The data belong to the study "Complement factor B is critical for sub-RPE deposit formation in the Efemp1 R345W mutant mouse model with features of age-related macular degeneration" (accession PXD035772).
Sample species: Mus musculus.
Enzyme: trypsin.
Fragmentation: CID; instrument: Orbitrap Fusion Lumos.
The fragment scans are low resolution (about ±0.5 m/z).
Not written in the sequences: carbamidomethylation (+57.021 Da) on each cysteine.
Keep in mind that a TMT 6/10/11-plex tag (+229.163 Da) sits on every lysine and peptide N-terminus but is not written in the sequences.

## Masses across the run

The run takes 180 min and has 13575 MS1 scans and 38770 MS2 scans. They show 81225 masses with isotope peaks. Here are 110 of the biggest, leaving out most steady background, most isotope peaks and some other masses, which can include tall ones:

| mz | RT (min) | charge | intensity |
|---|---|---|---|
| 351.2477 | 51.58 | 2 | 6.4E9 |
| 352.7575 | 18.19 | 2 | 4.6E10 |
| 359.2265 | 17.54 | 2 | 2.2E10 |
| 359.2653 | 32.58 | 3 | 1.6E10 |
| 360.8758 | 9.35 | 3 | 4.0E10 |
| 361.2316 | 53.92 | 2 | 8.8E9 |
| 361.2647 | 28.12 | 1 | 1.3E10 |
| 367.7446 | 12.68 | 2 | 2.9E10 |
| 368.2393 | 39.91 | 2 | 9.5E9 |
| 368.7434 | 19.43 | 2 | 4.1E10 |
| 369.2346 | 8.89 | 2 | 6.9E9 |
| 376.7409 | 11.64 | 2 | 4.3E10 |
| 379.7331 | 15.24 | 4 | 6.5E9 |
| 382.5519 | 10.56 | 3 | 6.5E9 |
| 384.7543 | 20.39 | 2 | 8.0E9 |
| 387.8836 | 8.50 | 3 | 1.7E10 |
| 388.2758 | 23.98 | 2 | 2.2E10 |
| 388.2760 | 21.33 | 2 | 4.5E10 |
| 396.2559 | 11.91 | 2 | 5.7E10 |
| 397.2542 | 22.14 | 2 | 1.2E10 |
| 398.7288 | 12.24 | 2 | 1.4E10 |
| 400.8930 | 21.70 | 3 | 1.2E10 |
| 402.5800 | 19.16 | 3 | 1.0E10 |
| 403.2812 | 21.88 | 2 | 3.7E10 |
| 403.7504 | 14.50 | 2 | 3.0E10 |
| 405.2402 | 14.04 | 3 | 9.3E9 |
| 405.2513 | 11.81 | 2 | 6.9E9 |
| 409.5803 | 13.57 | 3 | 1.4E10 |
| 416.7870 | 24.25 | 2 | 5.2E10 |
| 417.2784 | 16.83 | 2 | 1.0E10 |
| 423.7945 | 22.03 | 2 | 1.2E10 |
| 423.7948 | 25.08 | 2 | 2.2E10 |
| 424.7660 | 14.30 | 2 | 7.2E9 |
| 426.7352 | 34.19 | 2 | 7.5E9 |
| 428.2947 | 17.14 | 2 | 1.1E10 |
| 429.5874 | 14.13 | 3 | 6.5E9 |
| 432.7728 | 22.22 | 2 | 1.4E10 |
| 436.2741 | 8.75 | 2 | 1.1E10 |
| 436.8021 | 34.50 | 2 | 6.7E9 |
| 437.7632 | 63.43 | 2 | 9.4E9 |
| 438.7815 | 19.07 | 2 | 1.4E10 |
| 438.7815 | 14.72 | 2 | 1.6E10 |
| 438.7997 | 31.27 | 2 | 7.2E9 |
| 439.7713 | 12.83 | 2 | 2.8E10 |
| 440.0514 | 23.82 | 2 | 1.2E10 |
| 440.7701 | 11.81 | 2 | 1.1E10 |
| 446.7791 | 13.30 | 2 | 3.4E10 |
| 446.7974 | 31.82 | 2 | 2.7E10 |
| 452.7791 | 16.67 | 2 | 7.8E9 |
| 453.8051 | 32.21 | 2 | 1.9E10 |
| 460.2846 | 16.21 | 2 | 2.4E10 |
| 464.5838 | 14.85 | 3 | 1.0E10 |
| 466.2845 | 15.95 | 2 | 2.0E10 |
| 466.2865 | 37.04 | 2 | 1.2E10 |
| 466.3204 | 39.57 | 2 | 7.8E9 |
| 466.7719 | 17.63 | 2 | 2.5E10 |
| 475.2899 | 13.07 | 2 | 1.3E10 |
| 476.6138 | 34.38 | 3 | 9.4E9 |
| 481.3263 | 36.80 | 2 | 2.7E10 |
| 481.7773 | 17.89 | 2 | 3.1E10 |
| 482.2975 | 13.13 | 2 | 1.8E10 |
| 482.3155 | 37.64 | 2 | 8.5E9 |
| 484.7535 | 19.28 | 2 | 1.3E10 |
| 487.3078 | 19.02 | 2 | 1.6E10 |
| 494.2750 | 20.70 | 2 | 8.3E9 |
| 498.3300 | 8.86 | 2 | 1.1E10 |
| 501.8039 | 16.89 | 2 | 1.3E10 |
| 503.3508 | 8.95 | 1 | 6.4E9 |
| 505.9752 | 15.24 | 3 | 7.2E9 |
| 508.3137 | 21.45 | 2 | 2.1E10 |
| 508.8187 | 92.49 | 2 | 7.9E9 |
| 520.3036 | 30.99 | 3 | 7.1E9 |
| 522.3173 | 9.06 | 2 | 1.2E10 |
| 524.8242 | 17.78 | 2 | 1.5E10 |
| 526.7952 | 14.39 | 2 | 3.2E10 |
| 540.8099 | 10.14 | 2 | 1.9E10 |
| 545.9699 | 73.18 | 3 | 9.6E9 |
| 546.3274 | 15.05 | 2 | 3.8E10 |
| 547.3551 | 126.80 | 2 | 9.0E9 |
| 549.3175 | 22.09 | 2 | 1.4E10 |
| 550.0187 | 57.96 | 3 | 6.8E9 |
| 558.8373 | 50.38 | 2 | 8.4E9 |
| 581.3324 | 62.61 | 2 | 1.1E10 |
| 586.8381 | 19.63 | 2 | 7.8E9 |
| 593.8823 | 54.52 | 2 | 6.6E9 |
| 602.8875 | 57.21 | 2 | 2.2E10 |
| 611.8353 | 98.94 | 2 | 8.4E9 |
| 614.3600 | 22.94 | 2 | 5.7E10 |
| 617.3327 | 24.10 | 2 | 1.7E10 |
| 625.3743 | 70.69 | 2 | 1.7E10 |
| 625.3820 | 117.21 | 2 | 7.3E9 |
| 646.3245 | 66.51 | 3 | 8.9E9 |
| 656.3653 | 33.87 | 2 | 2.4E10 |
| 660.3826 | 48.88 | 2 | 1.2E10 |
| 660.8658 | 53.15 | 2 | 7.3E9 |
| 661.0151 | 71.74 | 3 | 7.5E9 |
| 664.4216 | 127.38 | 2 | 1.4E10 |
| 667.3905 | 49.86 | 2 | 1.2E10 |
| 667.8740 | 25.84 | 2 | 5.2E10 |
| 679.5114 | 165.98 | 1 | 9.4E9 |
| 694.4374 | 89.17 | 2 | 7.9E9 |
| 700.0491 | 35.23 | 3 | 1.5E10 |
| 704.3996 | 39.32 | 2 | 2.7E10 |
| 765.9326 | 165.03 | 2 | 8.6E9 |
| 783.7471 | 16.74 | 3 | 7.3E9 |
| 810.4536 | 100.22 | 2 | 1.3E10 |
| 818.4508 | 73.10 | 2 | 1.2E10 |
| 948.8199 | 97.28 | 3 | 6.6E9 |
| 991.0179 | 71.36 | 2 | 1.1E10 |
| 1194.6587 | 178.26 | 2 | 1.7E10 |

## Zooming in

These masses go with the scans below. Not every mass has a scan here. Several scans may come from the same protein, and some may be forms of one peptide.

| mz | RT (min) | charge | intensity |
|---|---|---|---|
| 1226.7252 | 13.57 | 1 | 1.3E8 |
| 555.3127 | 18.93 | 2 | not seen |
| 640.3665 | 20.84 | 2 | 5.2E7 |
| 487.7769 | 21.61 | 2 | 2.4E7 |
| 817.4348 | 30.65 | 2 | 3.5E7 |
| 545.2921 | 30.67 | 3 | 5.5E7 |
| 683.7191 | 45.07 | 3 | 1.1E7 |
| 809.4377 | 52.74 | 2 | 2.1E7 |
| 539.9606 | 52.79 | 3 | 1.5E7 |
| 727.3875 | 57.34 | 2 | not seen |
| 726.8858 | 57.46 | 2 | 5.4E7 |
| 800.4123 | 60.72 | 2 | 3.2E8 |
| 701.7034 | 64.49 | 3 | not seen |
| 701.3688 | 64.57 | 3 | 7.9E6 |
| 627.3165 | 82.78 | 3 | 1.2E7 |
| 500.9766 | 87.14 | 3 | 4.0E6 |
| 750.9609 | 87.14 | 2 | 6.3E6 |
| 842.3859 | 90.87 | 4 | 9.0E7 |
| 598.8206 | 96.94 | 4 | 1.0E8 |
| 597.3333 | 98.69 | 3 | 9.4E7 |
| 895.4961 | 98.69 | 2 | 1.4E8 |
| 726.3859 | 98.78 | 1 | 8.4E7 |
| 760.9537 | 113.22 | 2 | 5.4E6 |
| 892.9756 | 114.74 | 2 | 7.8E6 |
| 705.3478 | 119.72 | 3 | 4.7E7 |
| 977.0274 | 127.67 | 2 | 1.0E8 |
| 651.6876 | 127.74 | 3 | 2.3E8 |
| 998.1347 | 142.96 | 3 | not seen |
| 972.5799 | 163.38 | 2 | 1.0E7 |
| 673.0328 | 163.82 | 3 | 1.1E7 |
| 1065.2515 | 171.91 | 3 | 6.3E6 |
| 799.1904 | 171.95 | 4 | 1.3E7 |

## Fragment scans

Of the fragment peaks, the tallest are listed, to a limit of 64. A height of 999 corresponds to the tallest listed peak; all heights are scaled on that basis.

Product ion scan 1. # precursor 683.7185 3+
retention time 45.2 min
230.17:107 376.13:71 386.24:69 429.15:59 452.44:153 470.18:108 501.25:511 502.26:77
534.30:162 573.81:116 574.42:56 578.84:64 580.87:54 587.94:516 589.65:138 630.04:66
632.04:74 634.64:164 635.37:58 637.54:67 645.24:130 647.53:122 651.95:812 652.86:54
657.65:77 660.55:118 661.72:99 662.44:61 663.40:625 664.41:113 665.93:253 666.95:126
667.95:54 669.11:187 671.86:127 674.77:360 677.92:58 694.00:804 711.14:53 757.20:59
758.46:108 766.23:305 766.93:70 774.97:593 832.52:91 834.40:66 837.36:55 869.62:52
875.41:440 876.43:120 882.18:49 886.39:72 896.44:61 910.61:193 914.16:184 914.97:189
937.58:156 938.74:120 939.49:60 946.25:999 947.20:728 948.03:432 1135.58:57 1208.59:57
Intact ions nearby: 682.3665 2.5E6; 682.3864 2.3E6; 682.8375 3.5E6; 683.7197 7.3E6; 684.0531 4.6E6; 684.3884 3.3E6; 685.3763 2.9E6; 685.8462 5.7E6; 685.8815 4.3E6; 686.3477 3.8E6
Likeliest peptide: GVDQTSKPDETGK - 99%
From: Zinc finger protein 638 (Zfp638, E9QML5)
Fragment matches: 376.13 -> y_1, 386.24 -> b_2, 501.25 -> b_3, 502.26 -> b_3 M+1, 534.30 -> y_3, 578.84 -> b_7-H2O++, 587.94 -> b_7++, 645.24 -> y_4-H2O, 660.55 -> y_8++, 663.40 -> y_4, 664.41 -> y_4 M+1, 677.92 -> prec-H2O+++, 694.00 -> b_9++, 711.14 -> y_9++, 758.46 -> b_10++, 774.97 -> y_10++, 832.52 -> y_11++, 837.36 -> b_12++, 875.41 -> y_6, 876.43 -> y_6 M+1, 882.18 -> y_12++

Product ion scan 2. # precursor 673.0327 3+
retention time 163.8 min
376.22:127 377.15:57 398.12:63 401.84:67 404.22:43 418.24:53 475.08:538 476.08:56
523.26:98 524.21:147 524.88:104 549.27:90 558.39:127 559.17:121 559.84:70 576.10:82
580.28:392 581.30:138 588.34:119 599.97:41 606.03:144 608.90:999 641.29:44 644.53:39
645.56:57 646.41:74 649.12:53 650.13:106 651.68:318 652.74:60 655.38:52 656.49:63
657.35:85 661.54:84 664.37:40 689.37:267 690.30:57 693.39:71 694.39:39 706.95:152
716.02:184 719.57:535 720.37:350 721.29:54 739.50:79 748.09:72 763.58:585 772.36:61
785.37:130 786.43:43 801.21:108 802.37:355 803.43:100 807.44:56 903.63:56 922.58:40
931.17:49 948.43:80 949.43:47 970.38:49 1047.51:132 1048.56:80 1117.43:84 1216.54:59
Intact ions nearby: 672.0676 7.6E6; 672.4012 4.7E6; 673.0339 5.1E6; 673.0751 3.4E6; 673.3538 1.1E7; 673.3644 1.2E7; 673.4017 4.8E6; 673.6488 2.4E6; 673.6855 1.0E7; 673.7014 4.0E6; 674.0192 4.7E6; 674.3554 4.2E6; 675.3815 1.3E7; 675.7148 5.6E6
Likeliest peptide: NDNLVYVYNLGM(ox)K - 90%
From: Laminin subunit alpha-4 (Lama4, P97927)
Fragment matches: 376.22 -> y_1, 404.22 -> y_5++, 475.08 -> b_6++, 523.26 -> y_2, 524.21 -> b_7++, 580.28 -> y_3, 581.30 -> y_3 M+1, 606.03 -> b_8++, 693.39 -> y_4, 694.39 -> y_4 M+1, 719.57 -> b_10++, 748.09 -> b_11++, 785.37 -> b_5, 786.43 -> b_5 M+1, 807.44 -> y_5, 948.43 -> b_6, 949.43 -> b_6 M+1, 970.38 -> y_6, 1047.51 -> b_7, 1048.56 -> b_7 M+1

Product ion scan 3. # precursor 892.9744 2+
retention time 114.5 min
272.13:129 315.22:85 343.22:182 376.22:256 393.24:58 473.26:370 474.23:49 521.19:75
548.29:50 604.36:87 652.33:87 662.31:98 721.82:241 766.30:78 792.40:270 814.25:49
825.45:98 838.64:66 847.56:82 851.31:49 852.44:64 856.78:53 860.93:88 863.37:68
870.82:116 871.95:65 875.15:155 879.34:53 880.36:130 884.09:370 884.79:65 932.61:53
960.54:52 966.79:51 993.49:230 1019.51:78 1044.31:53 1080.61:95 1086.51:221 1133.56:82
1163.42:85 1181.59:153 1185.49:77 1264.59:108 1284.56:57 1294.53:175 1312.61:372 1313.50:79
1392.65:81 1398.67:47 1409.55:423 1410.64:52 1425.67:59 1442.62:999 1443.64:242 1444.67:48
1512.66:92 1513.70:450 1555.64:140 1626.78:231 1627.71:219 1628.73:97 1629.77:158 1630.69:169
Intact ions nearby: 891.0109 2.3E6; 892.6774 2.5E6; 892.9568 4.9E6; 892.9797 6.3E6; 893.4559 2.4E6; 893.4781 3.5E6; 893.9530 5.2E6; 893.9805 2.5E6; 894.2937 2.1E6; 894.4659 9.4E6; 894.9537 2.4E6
Likeliest peptide: YQMNNISTMPK - 99%
From: Tight junction protein 1 (Tjp1, P39447)
Fragment matches: 376.22 -> y_1, 393.24 -> b_1, 473.26 -> y_2, 474.23 -> y_2 M+1, 521.19 -> b_2, 604.36 -> y_3, 652.33 -> b_3, 766.30 -> b_4, 792.40 -> y_5, 852.44 -> a_5, 863.37 -> b_5-NH3, 880.36 -> b_5, 884.09 -> prec-H2O++, 993.49 -> b_6, 1019.51 -> y_7, 1080.61 -> b_7, 1133.56 -> y_8, 1163.42 -> b_8-H2O, 1181.59 -> b_8, 1264.59 -> y_9, 1284.56 -> a_9, 1294.53 -> b_9-H2O, 1312.61 -> b_9, 1313.50 -> b_9 M+1, 1392.65 -> y_10, 1409.55 -> b_10, 1410.64 -> b_10 M+1

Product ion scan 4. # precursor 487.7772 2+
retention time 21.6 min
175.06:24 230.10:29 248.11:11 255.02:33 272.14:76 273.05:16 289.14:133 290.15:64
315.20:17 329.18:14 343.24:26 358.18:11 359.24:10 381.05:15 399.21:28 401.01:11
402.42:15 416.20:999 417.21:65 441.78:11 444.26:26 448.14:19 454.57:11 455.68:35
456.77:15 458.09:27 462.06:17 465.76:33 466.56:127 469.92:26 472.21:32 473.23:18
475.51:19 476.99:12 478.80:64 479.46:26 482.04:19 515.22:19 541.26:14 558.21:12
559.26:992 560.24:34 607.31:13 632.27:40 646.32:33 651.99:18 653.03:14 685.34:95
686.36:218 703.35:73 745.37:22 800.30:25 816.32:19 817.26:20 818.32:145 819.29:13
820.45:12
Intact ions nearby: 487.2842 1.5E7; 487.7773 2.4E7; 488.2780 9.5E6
Likeliest peptide: ITDSGPR - 99%
From: Envelope glycoprotein (env, Q60589)
Fragment matches: 175.06 -> y_1, 272.14 -> y_2, 343.24 -> b_1, 399.21 -> y_4-NH3, 416.20 -> y_4, 417.21 -> y_4 M+1, 444.26 -> b_2, 478.80 -> prec-H2O++, 559.26 -> b_3, 560.24 -> b_3 M+1, 632.27 -> y_6, 646.32 -> b_4, 685.34 -> b_5-H2O, 686.36 -> b_5-NH3, 703.35 -> b_5, 800.30 -> b_6

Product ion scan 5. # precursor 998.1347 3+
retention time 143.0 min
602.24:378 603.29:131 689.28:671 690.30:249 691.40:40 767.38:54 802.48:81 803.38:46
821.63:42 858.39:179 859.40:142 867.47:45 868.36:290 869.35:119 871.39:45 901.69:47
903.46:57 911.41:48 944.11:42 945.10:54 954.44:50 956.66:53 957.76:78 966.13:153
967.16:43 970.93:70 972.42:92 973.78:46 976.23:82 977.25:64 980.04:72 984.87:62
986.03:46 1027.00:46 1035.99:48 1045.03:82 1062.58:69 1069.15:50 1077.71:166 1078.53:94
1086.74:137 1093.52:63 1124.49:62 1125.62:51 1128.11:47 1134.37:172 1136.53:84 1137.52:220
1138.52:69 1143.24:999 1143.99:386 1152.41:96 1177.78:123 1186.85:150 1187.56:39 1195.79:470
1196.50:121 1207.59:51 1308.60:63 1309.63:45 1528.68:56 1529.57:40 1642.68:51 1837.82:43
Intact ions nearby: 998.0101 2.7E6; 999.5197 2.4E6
Likeliest peptide: FSDTSTPQNTGYLCEASTLSPSDQR as its M+1 isotope - 90%
From: Dystonin (Dst, Q91ZU6)
Fragment matches: 602.24 -> y_5, 603.29 -> y_5 M+1, 689.28 -> y_6, 690.30 -> y_6 M+1, 767.38 -> b_5, 802.48 -> y_7, 803.38 -> y_7 M+1, 821.63 -> b_13++, 868.36 -> b_6, 869.35 -> b_6 M+1, 903.46 -> y_8, 966.13 -> b_15++, 972.42 -> y_9-H2O, 1035.99 -> b_17-H2O++, 1045.03 -> b_17++, 1062.58 -> y_19++, 1086.74 -> b_18-H2O++, 1093.52 -> b_8, 1143.24 -> b_19-H2O++, 1152.41 -> b_19++, 1186.85 -> b_20-H2O++, 1195.79 -> b_20++, 1207.59 -> b_9, 1308.60 -> b_10, 1309.63 -> b_10 M+1, 1528.68 -> b_12, 1529.57 -> b_12 M+1

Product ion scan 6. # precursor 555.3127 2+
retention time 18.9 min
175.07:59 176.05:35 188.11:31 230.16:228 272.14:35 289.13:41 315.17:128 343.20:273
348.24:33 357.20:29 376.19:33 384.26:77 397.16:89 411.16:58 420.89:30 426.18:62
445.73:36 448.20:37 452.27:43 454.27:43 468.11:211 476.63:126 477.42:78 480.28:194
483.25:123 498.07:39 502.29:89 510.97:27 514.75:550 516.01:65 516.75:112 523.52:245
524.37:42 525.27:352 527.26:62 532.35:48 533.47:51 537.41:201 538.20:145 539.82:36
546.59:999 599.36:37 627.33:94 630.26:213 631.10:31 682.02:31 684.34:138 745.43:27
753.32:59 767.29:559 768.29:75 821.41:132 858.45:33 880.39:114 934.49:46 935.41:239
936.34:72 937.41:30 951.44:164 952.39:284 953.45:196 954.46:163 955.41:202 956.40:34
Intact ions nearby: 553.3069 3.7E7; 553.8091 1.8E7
Likeliest peptide: LHFGHNR - 99%
From: Electrogenic aspartate/glutamate antiporter SLC25A12, mitochondrial (Slc25a12, Q8BH59)
Fragment matches: 175.07 -> y_1, 272.14 -> y_2-NH3, 289.13 -> y_2, 315.17 -> a_1, 343.20 -> b_1, 384.26 -> y_6++, 426.18 -> y_3, 452.27 -> a_2, 480.28 -> b_2, 483.25 -> y_4, 546.59 -> prec-H2O++, 599.36 -> a_3, 627.33 -> b_3, 630.26 -> y_5, 631.10 -> y_5 M+1, 684.34 -> b_4, 767.29 -> y_6, 768.29 -> y_6 M+1, 821.41 -> b_5, 935.41 -> b_6, 936.34 -> b_6 M+1

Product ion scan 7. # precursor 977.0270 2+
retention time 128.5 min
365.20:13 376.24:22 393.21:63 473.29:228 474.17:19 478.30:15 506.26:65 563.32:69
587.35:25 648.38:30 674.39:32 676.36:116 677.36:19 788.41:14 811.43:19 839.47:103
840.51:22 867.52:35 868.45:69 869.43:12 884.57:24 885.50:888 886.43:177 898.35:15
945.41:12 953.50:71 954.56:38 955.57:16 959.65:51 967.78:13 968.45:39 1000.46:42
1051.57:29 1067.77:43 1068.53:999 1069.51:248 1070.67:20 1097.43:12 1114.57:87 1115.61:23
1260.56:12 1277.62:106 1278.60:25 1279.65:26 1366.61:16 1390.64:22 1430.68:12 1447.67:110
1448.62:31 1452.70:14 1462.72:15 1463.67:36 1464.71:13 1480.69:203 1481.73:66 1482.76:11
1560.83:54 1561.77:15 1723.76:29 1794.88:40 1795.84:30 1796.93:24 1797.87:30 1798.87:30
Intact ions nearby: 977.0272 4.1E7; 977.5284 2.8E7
Likeliest peptide: YLGLYNDPNSNPK - 99%
From: Electrogenic aspartate/glutamate antiporter SLC25A12, mitochondrial (Slc25a12, Q8BH59)
Fragment matches: 365.20 -> a_1, 376.24 -> y_1, 393.21 -> b_1, 473.29 -> y_2, 474.17 -> y_2 M+1, 478.30 -> a_2, 506.26 -> b_2, 563.32 -> b_3, 587.35 -> y_3, 648.38 -> a_4, 674.39 -> y_4, 676.36 -> b_4, 677.36 -> b_4 M+1, 788.41 -> y_5, 839.47 -> b_5, 840.51 -> b_5 M+1, 867.52 -> y_6-H2O, 868.45 -> y_6-NH3, 869.43 -> y_6-NH3 M+1, 885.50 -> y_6, 886.43 -> y_6 M+1, 953.50 -> b_6, 954.56 -> b_6 M+1, 1000.46 -> y_7, 1051.57 -> b_7-NH3, 1068.53 -> b_7, 1069.51 -> b_7 M+1, 1114.57 -> y_8, 1115.61 -> y_8 M+1, 1277.62 -> y_9, 1278.60 -> y_9 M+1, 1279.65 -> b_9, 1366.61 -> b_10, 1390.64 -> y_10, 1447.67 -> y_11, 1448.62 -> y_11 M+1, 1462.72 -> b_11-H2O, 1463.67 -> b_11-NH3, 1464.71 -> b_11-NH3 M+1, 1480.69 -> b_11, 1481.73 -> b_11 M+1, 1560.83 -> y_12, 1561.77 -> y_12 M+1

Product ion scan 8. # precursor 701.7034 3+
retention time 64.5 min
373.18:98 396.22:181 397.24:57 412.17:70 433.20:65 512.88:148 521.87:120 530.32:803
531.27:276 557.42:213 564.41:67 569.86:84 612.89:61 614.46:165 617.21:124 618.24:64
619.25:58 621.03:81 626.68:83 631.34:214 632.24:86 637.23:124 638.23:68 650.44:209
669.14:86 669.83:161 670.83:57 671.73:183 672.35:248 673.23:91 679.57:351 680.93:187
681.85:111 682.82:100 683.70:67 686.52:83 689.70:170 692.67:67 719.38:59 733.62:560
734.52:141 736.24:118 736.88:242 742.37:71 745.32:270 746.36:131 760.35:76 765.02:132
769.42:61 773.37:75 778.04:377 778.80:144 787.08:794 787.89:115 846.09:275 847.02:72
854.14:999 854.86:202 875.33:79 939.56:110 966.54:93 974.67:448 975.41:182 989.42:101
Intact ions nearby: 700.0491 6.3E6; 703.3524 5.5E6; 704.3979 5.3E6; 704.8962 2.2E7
Likeliest peptide: SYHQPSLANDETPGK as its M+1 isotope - 99%
From: Glutamate-rich protein 5 (Erich5, Q8K0S2)
Fragment matches: 373.18 -> b_4++, 433.20 -> y_2, 521.87 -> b_7++ or y_8-H2O++, 530.32 -> y_3, 531.27 -> y_3 M+1, 557.42 -> b_8++, 614.46 -> b_9++, 617.21 -> b_3, 618.24 -> b_3 M+1, 631.34 -> y_4, 632.24 -> y_4 M+1, 671.73 -> b_10++, 679.57 -> y_11++, 736.24 -> b_11++, 742.37 -> y_5-H2O, 745.32 -> b_4, 746.36 -> b_4 M+1, 760.35 -> y_5, 778.04 -> b_12-H2O++, 787.08 -> b_12++, 875.33 -> y_6, 989.42 -> y_7

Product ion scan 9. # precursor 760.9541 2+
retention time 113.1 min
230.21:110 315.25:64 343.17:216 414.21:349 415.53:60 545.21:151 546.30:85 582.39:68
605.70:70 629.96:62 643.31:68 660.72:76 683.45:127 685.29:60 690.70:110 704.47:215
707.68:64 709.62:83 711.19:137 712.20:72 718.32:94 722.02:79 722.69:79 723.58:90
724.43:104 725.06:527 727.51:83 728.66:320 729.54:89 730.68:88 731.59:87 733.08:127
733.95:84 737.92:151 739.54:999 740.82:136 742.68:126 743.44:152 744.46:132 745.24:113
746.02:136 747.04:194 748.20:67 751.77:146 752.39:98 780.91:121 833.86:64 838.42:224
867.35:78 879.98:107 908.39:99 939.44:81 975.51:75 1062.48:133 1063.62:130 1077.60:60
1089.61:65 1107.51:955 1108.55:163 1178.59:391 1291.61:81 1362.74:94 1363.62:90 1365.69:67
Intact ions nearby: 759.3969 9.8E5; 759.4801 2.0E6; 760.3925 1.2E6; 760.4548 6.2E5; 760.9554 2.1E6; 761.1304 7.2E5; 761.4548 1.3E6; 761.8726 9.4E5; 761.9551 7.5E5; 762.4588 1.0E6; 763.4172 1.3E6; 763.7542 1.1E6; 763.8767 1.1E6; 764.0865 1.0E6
Likeliest peptide: LAPATPSPLTAPR - 90%
From: Homeobox protein goosecoid-2 (Gsc2, P56916)
Fragment matches: 315.25 -> a_1, 343.17 -> y_3 or b_1, 414.21 -> b_2, 582.39 -> b_4, 683.45 -> b_5, 724.43 -> y_7-NH3, 751.77 -> prec-H2O++, 838.42 -> y_8, 867.35 -> b_7, 939.44 -> y_9, 1077.60 -> b_9, 1089.61 -> y_11-H2O, 1107.51 -> y_11, 1108.55 -> y_11 M+1, 1178.59 -> y_12

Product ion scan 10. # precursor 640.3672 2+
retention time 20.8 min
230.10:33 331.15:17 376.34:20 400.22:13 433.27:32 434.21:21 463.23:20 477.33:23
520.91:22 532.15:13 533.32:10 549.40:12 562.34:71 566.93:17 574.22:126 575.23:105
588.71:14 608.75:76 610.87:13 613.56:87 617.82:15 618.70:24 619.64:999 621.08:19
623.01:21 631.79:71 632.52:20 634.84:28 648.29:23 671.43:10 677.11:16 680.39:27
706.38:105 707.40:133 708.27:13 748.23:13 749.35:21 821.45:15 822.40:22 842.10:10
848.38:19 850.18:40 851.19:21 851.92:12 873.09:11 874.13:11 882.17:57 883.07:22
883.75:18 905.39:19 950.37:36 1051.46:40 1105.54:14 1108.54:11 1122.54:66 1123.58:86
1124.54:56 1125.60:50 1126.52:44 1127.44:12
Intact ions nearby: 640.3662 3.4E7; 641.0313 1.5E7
Likeliest peptide: TQDSSVGK - 99%
From: Zinc finger protein 638 (Zfp638, E9QML5)
Fragment matches: 376.34 -> y_1, 433.27 -> y_2, 574.22 -> b_3, 619.64 -> y_4, 706.38 -> y_5

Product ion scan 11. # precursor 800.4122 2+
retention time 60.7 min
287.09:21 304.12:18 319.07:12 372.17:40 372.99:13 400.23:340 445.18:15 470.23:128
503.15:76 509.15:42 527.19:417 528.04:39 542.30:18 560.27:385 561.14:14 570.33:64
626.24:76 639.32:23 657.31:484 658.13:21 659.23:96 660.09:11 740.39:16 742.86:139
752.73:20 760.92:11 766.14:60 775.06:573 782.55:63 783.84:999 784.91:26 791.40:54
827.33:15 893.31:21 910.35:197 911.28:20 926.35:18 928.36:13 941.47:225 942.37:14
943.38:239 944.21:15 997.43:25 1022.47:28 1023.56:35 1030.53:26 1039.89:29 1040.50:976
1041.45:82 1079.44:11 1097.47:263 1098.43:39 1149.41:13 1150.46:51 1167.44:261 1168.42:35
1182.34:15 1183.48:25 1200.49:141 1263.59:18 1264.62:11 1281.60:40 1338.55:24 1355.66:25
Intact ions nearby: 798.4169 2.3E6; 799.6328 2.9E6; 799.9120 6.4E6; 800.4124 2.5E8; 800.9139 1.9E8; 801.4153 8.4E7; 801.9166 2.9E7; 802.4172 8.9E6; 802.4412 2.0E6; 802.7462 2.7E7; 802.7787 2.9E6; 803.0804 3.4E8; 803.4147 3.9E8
Likeliest peptide: not identified

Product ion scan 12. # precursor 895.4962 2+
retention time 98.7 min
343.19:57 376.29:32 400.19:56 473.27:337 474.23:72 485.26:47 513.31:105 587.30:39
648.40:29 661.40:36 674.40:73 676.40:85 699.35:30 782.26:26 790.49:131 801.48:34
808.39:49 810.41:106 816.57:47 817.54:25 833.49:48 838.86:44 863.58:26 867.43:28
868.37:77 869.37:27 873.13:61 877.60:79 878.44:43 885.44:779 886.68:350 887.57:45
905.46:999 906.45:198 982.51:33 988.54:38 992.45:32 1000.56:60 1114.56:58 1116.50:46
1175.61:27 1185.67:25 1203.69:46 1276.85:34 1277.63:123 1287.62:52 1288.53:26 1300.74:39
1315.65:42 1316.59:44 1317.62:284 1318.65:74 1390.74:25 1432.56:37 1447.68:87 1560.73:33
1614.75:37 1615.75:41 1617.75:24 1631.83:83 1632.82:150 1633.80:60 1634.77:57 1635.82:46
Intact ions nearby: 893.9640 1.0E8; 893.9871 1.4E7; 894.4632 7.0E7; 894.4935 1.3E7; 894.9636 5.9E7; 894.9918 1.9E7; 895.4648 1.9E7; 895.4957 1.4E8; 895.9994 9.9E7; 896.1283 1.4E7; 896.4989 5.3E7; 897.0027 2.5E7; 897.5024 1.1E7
Compared with scan 7, this peptide measures about 163.06 Da lighter. The peaks in common include that scan's y_3, y_4, y_6, y_7, y_8, y_9, y_10 and y_11. Shifted by that mass: scan 7's b_2 to 343.19 (b_1 here), b_3 to 400.19 (b_2 here), b_4 to 513.31 (b_3 here), b_5 to 676.40 (b_4 here), b_6 to 790.49 (b_5 here).
Likeliest peptide: LGLYNDPNSNPK - 99%
From: Electrogenic aspartate/glutamate antiporter SLC25A12, mitochondrial (Slc25a12, Q8BH59)
Fragment matches: 343.19 -> b_1, 376.29 -> y_1, 400.19 -> b_2, 473.27 -> y_2, 474.23 -> y_2 M+1, 485.26 -> a_3, 513.31 -> b_3, 587.30 -> y_3, 648.40 -> a_4, 674.40 -> y_4, 676.40 -> b_4, 790.49 -> b_5, 867.43 -> y_6-H2O, 868.37 -> y_6-NH3, 869.37 -> y_6-NH3 M+1, 885.44 -> y_6, 905.46 -> b_6, 906.45 -> b_6 M+1, 982.51 -> y_7-H2O, 1000.56 -> y_7, 1114.56 -> y_8, 1116.50 -> b_8, 1175.61 -> a_9, 1185.67 -> b_9-H2O, 1203.69 -> b_9, 1277.63 -> y_9, 1300.74 -> b_10-NH3, 1317.62 -> b_10, 1318.65 -> b_10 M+1, 1390.74 -> y_10, 1447.68 -> y_11

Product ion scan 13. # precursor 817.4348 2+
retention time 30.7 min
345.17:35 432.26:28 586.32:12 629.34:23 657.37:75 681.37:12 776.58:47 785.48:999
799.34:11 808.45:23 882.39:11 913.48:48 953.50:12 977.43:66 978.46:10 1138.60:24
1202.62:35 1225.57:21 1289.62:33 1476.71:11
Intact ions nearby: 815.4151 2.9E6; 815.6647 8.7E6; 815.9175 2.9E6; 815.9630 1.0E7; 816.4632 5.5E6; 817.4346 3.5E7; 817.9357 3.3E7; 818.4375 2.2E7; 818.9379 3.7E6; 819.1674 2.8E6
Likeliest peptide: DSPGAPQAGTM(ox)K - 99%
From: Glutamate-rich protein 5 (Erich5, Q8K0S2)
Fragment matches: 345.17 -> b_1, 432.26 -> b_2, 586.32 -> b_4, 629.34 -> a_5, 657.37 -> b_5, 681.37 -> y_4, 808.45 -> prec-H2O++, 882.39 -> b_7, 953.50 -> b_8, 977.43 -> y_7, 978.46 -> y_7 M+1, 1202.62 -> y_10, 1289.62 -> y_11

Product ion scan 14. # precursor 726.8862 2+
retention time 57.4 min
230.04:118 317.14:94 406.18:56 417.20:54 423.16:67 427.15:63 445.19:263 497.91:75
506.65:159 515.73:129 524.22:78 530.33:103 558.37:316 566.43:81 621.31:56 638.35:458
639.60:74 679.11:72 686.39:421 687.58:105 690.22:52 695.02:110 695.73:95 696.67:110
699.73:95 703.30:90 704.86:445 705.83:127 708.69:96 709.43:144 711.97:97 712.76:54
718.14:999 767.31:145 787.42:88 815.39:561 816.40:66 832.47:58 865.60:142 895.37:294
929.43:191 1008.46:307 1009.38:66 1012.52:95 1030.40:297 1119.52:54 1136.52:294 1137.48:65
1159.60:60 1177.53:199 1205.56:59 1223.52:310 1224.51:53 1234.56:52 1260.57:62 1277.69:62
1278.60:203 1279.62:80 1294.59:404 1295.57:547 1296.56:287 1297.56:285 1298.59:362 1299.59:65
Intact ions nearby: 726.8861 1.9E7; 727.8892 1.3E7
Likeliest peptide: SQLQENTFTR - 99%
From: a variant or close relative of Dystonin (Dst, Q91ZU6)
Fragment matches: 317.14 -> b_1, 406.18 -> y_3-NH3, 417.20 -> a_2, 423.16 -> y_3, 427.15 -> b_2-H2O, 445.19 -> b_2, 524.22 -> y_4, 530.33 -> a_3, 558.37 -> b_3, 621.31 -> y_5-NH3, 638.35 -> y_5, 686.39 -> b_4, 687.58 -> b_4 M+1, 718.14 -> prec-H2O++, 767.31 -> y_6, 787.42 -> a_5, 815.39 -> b_5, 816.40 -> b_5 M+1, 895.37 -> y_7, 929.43 -> b_6, 1008.46 -> y_8, 1009.38 -> y_8 M+1, 1012.52 -> b_7-H2O, 1030.40 -> b_7, 1119.52 -> y_9-NH3, 1136.52 -> y_9, 1137.48 -> y_9 M+1, 1159.60 -> b_8-H2O, 1177.53 -> b_8, 1260.57 -> b_9-H2O, 1278.60 -> b_9, 1279.62 -> b_9 M+1

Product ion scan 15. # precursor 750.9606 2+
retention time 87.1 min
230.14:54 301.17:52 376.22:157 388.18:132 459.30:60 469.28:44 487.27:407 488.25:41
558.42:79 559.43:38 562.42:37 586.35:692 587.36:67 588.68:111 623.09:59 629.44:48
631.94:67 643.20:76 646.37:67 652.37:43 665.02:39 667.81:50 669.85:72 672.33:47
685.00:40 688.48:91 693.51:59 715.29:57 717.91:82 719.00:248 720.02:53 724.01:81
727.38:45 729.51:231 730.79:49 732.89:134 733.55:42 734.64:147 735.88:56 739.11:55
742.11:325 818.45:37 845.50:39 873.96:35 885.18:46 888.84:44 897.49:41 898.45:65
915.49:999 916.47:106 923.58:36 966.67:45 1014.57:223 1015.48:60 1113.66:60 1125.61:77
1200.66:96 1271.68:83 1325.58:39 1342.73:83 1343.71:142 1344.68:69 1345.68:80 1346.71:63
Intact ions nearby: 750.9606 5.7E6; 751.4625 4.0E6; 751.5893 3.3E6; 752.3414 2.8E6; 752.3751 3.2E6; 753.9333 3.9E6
Likeliest peptide: ASVVPTANGVK - 99%
From: Glutamate-rich protein 5 (Erich5, Q8K0S2)
Fragment matches: 301.17 -> b_1, 376.22 -> y_1, 388.18 -> b_2, 459.30 -> a_3, 469.28 -> b_3-H2O, 487.27 -> b_3, 488.25 -> b_3 M+1, 558.42 -> a_4, 586.35 -> b_4, 587.36 -> b_4 M+1, 646.37 -> y_4, 742.11 -> prec-H2O++, 818.45 -> y_6, 897.49 -> y_7-H2O, 898.45 -> y_7-NH3, 915.49 -> y_7, 916.47 -> y_7 M+1, 1014.57 -> y_8, 1015.48 -> y_8 M+1, 1113.66 -> y_9, 1125.61 -> b_10, 1200.66 -> y_10

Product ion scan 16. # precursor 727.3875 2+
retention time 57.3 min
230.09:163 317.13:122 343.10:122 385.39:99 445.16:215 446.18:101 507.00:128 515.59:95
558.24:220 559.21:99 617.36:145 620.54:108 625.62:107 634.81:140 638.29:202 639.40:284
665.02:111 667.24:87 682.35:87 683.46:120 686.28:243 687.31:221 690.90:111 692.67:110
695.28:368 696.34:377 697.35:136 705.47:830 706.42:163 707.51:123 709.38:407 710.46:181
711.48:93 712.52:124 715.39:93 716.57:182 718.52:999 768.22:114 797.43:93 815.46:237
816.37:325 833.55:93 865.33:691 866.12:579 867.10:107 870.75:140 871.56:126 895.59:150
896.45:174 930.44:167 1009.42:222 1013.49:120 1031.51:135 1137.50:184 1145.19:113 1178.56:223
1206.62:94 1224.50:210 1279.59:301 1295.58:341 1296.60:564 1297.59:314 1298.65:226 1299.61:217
Against scan 14, the neutral mass is about 1.00 Da heavier. Shared peaks include that scan's b_1, b_2, b_3, b_4 and b_5.
Likeliest peptide: SQLQEN(deam)TFTR - 85%; else something unlisted - 15%
From: a variant or close relative of Dystonin (Dst, Q91ZU6)
Fragment matches: 317.13 -> b_1, 445.16 -> b_2, 558.24 -> b_3, 559.21 -> b_3 M+1, 639.40 -> y_5, 686.28 -> b_4, 718.52 -> prec-H2O++, 768.22 -> y_6, 797.43 -> b_5-H2O, 815.46 -> b_5, 896.45 -> y_7, 930.44 -> b_6, 1009.42 -> y_8, 1013.49 -> b_7-H2O, 1031.51 -> b_7, 1137.50 -> y_9, 1178.56 -> b_8, 1279.59 -> b_9

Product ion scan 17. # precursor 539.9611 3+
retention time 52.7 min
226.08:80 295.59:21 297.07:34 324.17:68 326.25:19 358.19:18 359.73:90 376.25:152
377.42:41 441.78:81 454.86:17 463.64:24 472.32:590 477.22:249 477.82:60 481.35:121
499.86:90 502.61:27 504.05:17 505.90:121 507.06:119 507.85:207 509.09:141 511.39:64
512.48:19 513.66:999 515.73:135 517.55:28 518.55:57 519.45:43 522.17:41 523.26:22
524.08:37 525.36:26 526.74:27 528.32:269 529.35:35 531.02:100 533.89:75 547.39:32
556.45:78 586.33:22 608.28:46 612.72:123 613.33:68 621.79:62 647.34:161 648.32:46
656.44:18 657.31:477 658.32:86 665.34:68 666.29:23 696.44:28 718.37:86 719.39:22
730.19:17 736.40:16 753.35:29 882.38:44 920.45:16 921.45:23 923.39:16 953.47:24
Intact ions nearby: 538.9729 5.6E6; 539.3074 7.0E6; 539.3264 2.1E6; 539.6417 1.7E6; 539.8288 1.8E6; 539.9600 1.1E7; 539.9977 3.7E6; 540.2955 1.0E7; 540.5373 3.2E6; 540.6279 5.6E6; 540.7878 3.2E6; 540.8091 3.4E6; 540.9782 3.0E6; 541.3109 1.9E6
Against scan 13, this peptide measures about 15.99 Da lighter. The peaks in common include that scan's b_4, b_5, b_7 and b_8. Shifted by that mass: that scan's y_4 to 665.34.
Likeliest peptide: DSPGAPQAGTMK - 99%
From: Glutamate-rich protein 5 (Erich5, Q8K0S2)
Fragment matches: 376.25 -> y_1, 377.42 -> y_1 M+1, 441.78 -> b_7++, 472.32 -> y_7-H2O++, 477.22 -> b_8++, 481.35 -> y_7++, 505.90 -> b_9++, 507.85 -> y_8-H2O++, 556.45 -> b_10++, 586.33 -> b_4, 608.28 -> y_3, 612.72 -> b_11-H2O++, 621.79 -> b_11++, 647.34 -> y_4-H2O, 657.31 -> b_5, 658.32 -> b_5 M+1, 665.34 -> y_4, 666.29 -> y_4 M+1, 718.37 -> y_5-H2O, 882.38 -> b_7, 953.47 -> b_8

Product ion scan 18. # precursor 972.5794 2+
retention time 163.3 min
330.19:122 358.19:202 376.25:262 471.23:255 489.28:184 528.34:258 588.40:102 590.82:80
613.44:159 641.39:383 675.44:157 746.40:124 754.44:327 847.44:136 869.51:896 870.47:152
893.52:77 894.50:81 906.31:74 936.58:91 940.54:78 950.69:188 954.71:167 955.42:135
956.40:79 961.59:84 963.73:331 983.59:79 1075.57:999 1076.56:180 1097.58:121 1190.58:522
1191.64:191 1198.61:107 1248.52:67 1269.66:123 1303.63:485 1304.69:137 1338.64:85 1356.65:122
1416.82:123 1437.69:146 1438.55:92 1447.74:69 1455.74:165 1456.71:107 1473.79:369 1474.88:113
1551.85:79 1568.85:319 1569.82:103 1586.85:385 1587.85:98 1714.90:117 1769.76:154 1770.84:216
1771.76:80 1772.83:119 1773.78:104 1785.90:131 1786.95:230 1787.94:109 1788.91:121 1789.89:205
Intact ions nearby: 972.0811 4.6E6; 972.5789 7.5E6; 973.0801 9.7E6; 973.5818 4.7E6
Likeliest peptide: QLGIIDNNTASVLK - 99%
From: Dystonin (Dst, Q91ZU6)
Fragment matches: 330.19 -> a_1, 358.19 -> b_1, 376.25 -> y_1, 471.23 -> b_2, 489.28 -> y_2, 528.34 -> b_3, 588.40 -> y_3, 613.44 -> a_4, 641.39 -> b_4, 675.44 -> y_4, 746.40 -> y_5, 754.44 -> b_5, 847.44 -> y_6, 869.51 -> b_6, 870.47 -> b_6 M+1, 961.59 -> y_7, 963.73 -> prec-H2O++, 983.59 -> b_7, 1075.57 -> y_8, 1076.56 -> y_8 M+1, 1097.58 -> b_8, 1190.58 -> y_9, 1191.64 -> y_9 M+1, 1198.61 -> b_9, 1269.66 -> b_10, 1303.63 -> y_10, 1304.69 -> y_10 M+1, 1338.64 -> b_11-H2O, 1356.65 -> b_11, 1416.82 -> y_11, 1437.69 -> b_12-H2O, 1438.55 -> b_12-H2O M+1, 1455.74 -> b_12, 1456.71 -> b_12 M+1, 1473.79 -> y_12, 1474.88 -> y_12 M+1, 1551.85 -> b_13-NH3, 1568.85 -> b_13, 1586.85 -> y_13, 1587.85 -> y_13 M+1

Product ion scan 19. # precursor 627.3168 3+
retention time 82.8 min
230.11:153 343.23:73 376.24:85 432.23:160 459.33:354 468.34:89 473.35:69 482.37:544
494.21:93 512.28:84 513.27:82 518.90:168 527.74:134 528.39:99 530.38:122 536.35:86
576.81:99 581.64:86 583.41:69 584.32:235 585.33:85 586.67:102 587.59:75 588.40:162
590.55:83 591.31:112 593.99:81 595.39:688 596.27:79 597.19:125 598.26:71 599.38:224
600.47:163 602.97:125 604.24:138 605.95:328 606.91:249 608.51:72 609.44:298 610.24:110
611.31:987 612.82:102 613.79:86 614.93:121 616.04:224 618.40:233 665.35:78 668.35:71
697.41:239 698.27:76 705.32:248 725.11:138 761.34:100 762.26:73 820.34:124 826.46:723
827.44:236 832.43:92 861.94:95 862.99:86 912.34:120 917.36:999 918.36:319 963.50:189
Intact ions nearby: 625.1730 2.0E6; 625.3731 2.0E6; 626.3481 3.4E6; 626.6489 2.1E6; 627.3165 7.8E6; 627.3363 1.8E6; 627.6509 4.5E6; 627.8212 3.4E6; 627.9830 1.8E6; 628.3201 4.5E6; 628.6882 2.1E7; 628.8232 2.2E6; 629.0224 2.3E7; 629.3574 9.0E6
Likeliest peptide: TGPVLEHPDCLPCR - 99%
From: Hepatocyte growth factor receptor (Met, P16056)
Fragment matches: 432.23 -> y_3, 459.33 -> y_7++, 473.35 -> b_7-H2O++, 482.37 -> b_7++, 527.74 -> y_8++, 583.41 -> y_9-H2O++, 584.32 -> b_4, 585.33 -> b_4 M+1, 588.40 -> b_9++, 668.35 -> b_10++, 697.41 -> b_5, 705.32 -> y_5, 725.11 -> b_11++, 820.34 -> y_6, 826.46 -> b_6, 827.44 -> b_6 M+1, 917.36 -> y_7, 918.36 -> y_7 M+1, 963.50 -> b_7

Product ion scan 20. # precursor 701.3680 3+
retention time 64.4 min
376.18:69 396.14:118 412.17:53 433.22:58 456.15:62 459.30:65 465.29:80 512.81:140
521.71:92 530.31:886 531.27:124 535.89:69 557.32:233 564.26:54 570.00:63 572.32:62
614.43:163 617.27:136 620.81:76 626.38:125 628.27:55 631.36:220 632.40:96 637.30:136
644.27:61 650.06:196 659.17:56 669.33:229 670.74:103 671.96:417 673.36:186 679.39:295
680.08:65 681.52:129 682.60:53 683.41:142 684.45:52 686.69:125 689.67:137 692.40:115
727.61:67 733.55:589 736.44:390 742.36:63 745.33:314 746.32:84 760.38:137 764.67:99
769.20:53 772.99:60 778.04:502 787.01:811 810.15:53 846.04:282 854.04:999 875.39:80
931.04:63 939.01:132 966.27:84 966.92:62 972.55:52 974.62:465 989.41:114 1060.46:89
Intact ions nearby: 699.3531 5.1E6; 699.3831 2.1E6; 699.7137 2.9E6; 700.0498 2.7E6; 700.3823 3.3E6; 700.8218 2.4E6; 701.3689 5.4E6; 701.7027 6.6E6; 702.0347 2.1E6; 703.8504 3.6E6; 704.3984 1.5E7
Likeliest peptide: SYHQPSLANDETPGK - 99%
From: Glutamate-rich protein 5 (Erich5, Q8K0S2)
Fragment matches: 376.18 -> y_1, 433.22 -> y_2, 465.29 -> b_6++, 512.81 -> b_7-H2O++, 521.71 -> b_7++ or y_8-H2O++, 530.31 -> y_3, 531.27 -> y_3 M+1, 557.32 -> b_8++, 614.43 -> b_9++, 617.27 -> b_3, 631.36 -> y_4, 632.40 -> y_4 M+1, 671.96 -> b_10++, 679.39 -> y_11++, 736.44 -> b_11++, 742.36 -> y_5-H2O, 745.33 -> b_4, 746.32 -> b_4 M+1, 760.38 -> y_5, 778.04 -> b_12-H2O++, 787.01 -> b_12++, 875.39 -> y_6, 989.41 -> y_7, 1060.46 -> y_8

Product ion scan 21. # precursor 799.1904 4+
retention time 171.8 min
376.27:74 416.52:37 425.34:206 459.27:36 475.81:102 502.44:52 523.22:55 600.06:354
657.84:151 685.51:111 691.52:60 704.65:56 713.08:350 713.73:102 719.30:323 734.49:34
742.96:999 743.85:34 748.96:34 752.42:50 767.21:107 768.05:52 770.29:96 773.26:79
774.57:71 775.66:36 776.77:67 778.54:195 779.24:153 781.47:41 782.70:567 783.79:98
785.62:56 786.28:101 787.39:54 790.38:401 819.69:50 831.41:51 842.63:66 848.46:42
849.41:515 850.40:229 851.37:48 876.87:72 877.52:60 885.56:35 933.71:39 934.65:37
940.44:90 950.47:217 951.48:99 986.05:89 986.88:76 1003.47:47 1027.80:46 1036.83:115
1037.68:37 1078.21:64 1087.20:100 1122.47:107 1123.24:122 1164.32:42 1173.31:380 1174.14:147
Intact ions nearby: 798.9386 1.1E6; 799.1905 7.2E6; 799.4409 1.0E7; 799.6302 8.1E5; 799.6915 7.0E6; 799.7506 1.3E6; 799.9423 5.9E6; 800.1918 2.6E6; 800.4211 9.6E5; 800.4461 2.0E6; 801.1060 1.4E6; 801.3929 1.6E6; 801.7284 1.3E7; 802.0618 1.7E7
Likeliest peptide: DLLNGVKPQDVDFATTATPTQM(ox)K - 99%
From: CCA tRNA nucleotidyltransferase 1, mitochondrial (Trnt1, Q8K1J6)
Fragment matches: 376.27 -> y_1, 425.34 -> y_5++, 475.81 -> y_6++, 523.22 -> y_2, 600.06 -> b_7++, 685.51 -> b_4, 752.42 -> y_4, 779.24 -> y_12++ or y_17-H2O+++, 849.41 -> y_5, 850.40 -> y_5 M+1, 950.47 -> y_6 or b_13++, 986.05 -> b_14++, 1003.47 -> y_7-H2O, 1036.83 -> b_15++, 1087.20 -> b_16++, 1122.47 -> y_8, 1173.31 -> b_18++

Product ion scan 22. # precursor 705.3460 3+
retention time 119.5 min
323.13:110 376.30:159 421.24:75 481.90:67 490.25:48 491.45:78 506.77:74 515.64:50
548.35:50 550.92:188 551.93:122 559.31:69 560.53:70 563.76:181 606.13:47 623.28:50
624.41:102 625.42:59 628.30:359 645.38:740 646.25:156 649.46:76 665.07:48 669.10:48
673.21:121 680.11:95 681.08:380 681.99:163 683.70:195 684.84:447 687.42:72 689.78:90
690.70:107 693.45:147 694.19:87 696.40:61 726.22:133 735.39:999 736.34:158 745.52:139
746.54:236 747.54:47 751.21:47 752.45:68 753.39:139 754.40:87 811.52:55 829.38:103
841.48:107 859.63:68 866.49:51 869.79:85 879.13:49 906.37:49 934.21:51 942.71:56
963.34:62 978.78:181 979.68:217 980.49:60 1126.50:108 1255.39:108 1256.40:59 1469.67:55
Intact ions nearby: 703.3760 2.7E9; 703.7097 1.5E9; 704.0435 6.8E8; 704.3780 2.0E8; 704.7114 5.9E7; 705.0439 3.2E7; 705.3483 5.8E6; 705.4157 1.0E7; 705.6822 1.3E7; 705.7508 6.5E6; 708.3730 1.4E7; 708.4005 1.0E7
Likeliest peptide: CLCNEGYELTPDGK - 99%
From: Fibrillin-2 (Fbn2, Q61555)
Fragment matches: 323.13 -> y_4++ or b_3-H2O++, 376.30 -> y_1, 548.35 -> y_3, 563.76 -> b_7++, 628.30 -> b_8++, 645.38 -> y_4, 646.25 -> y_4 M+1, 684.84 -> b_9++, 726.22 -> y_11++ or b_10-H2O++, 735.39 -> b_10++, 746.54 -> y_5, 747.54 -> y_5 M+1, 841.48 -> b_12++ or y_6-H2O, 859.63 -> y_6, 869.79 -> b_13++, 906.37 -> b_5, 963.34 -> b_6, 1126.50 -> b_7, 1469.67 -> b_10

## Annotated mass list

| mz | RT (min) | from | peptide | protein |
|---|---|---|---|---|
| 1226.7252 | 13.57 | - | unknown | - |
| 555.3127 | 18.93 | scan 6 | LHFGHNR | Slc25a12 |
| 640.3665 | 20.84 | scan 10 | TQDSSVGK | Zfp638 |
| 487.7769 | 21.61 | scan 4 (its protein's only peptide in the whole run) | ITDSGPR | env (rests on one peptide) |
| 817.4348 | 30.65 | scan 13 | DSPGAPQAGTM(ox)K | Erich5 |
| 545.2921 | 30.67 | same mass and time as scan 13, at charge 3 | DSPGAPQAGTM(ox)K | Erich5 |
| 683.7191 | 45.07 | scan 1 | GVDQTSKPDETGK | Zfp638 |
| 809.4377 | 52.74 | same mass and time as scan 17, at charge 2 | DSPGAPQAGTMK | Erich5 |
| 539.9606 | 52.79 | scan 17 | DSPGAPQAGTMK | Erich5 |
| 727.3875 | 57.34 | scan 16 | SQLQEN(deam)TFTR | a variant or close relative of Dst |
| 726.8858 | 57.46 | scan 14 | SQLQENTFTR | a variant or close relative of Dst |
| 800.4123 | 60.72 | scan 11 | unknown | - |
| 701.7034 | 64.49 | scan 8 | SYHQPSLANDETPGK as its M+1 isotope | Erich5 |
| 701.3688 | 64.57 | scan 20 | SYHQPSLANDETPGK | Erich5 |
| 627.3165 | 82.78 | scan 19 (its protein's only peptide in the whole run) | TGPVLEHPDCLPCR | Met (rests on one peptide) |
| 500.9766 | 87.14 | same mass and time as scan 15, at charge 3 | ASVVPTANGVK | Erich5 |
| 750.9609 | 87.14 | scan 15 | ASVVPTANGVK | Erich5 |
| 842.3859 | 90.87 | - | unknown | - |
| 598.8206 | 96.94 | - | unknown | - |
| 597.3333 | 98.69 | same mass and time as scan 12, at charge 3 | LGLYNDPNSNPK | Slc25a12 |
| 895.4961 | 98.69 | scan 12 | LGLYNDPNSNPK | Slc25a12 |
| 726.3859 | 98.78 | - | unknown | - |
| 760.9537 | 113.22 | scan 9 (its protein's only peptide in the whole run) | LAPATPSPLTAPR | Gsc2 (rests on one peptide) |
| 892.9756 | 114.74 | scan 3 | YQMNNISTMPK | Tjp1 |
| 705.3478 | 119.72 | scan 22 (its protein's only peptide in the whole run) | CLCNEGYELTPDGK | Fbn2 (rests on one peptide) |
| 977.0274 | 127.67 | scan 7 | YLGLYNDPNSNPK | Slc25a12 |
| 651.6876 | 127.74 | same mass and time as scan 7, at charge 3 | YLGLYNDPNSNPK | Slc25a12 |
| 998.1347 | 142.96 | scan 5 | FSDTSTPQNTGYLCEASTLSPSDQR as its M+1 isotope | Dst |
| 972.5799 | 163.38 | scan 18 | QLGIIDNNTASVLK | Dst |
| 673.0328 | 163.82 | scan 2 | NDNLVYVYNLGM(ox)K | Lama4 |
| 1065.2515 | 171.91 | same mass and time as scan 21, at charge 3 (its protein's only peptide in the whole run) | DLLNGVKPQDVDFATTATPTQM(ox)K | Trnt1 (rests on one peptide) |
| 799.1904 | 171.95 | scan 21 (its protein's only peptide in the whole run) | DLLNGVKPQDVDFATTATPTQM(ox)K | Trnt1 (rests on one peptide) |

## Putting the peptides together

- Scans 1 and 10: 2 peptides of Zinc finger protein 638 (Zfp638, E9QML5). These scans cover residues 1365-1377 and 1884-1891 of its 1960 residues.
- Scans 5, 14, 16 and 18: 3 peptides of Dystonin (Dst, Q91ZU6) or of its close relatives.
- Scans 6, 7 and 12: 3 peptides of Electrogenic aspartate/glutamate antiporter SLC25A12, mitochondrial (Slc25a12, Q8BH59). These scans cover residues 43-55 and 135-141 of its 677 residues.
- Scans 8, 13, 15, 17 and 20: 3 peptides of Glutamate-rich protein 5 (Erich5, Q8K0S2). These scans cover residues 68-93 and 160-171 of its 362 residues.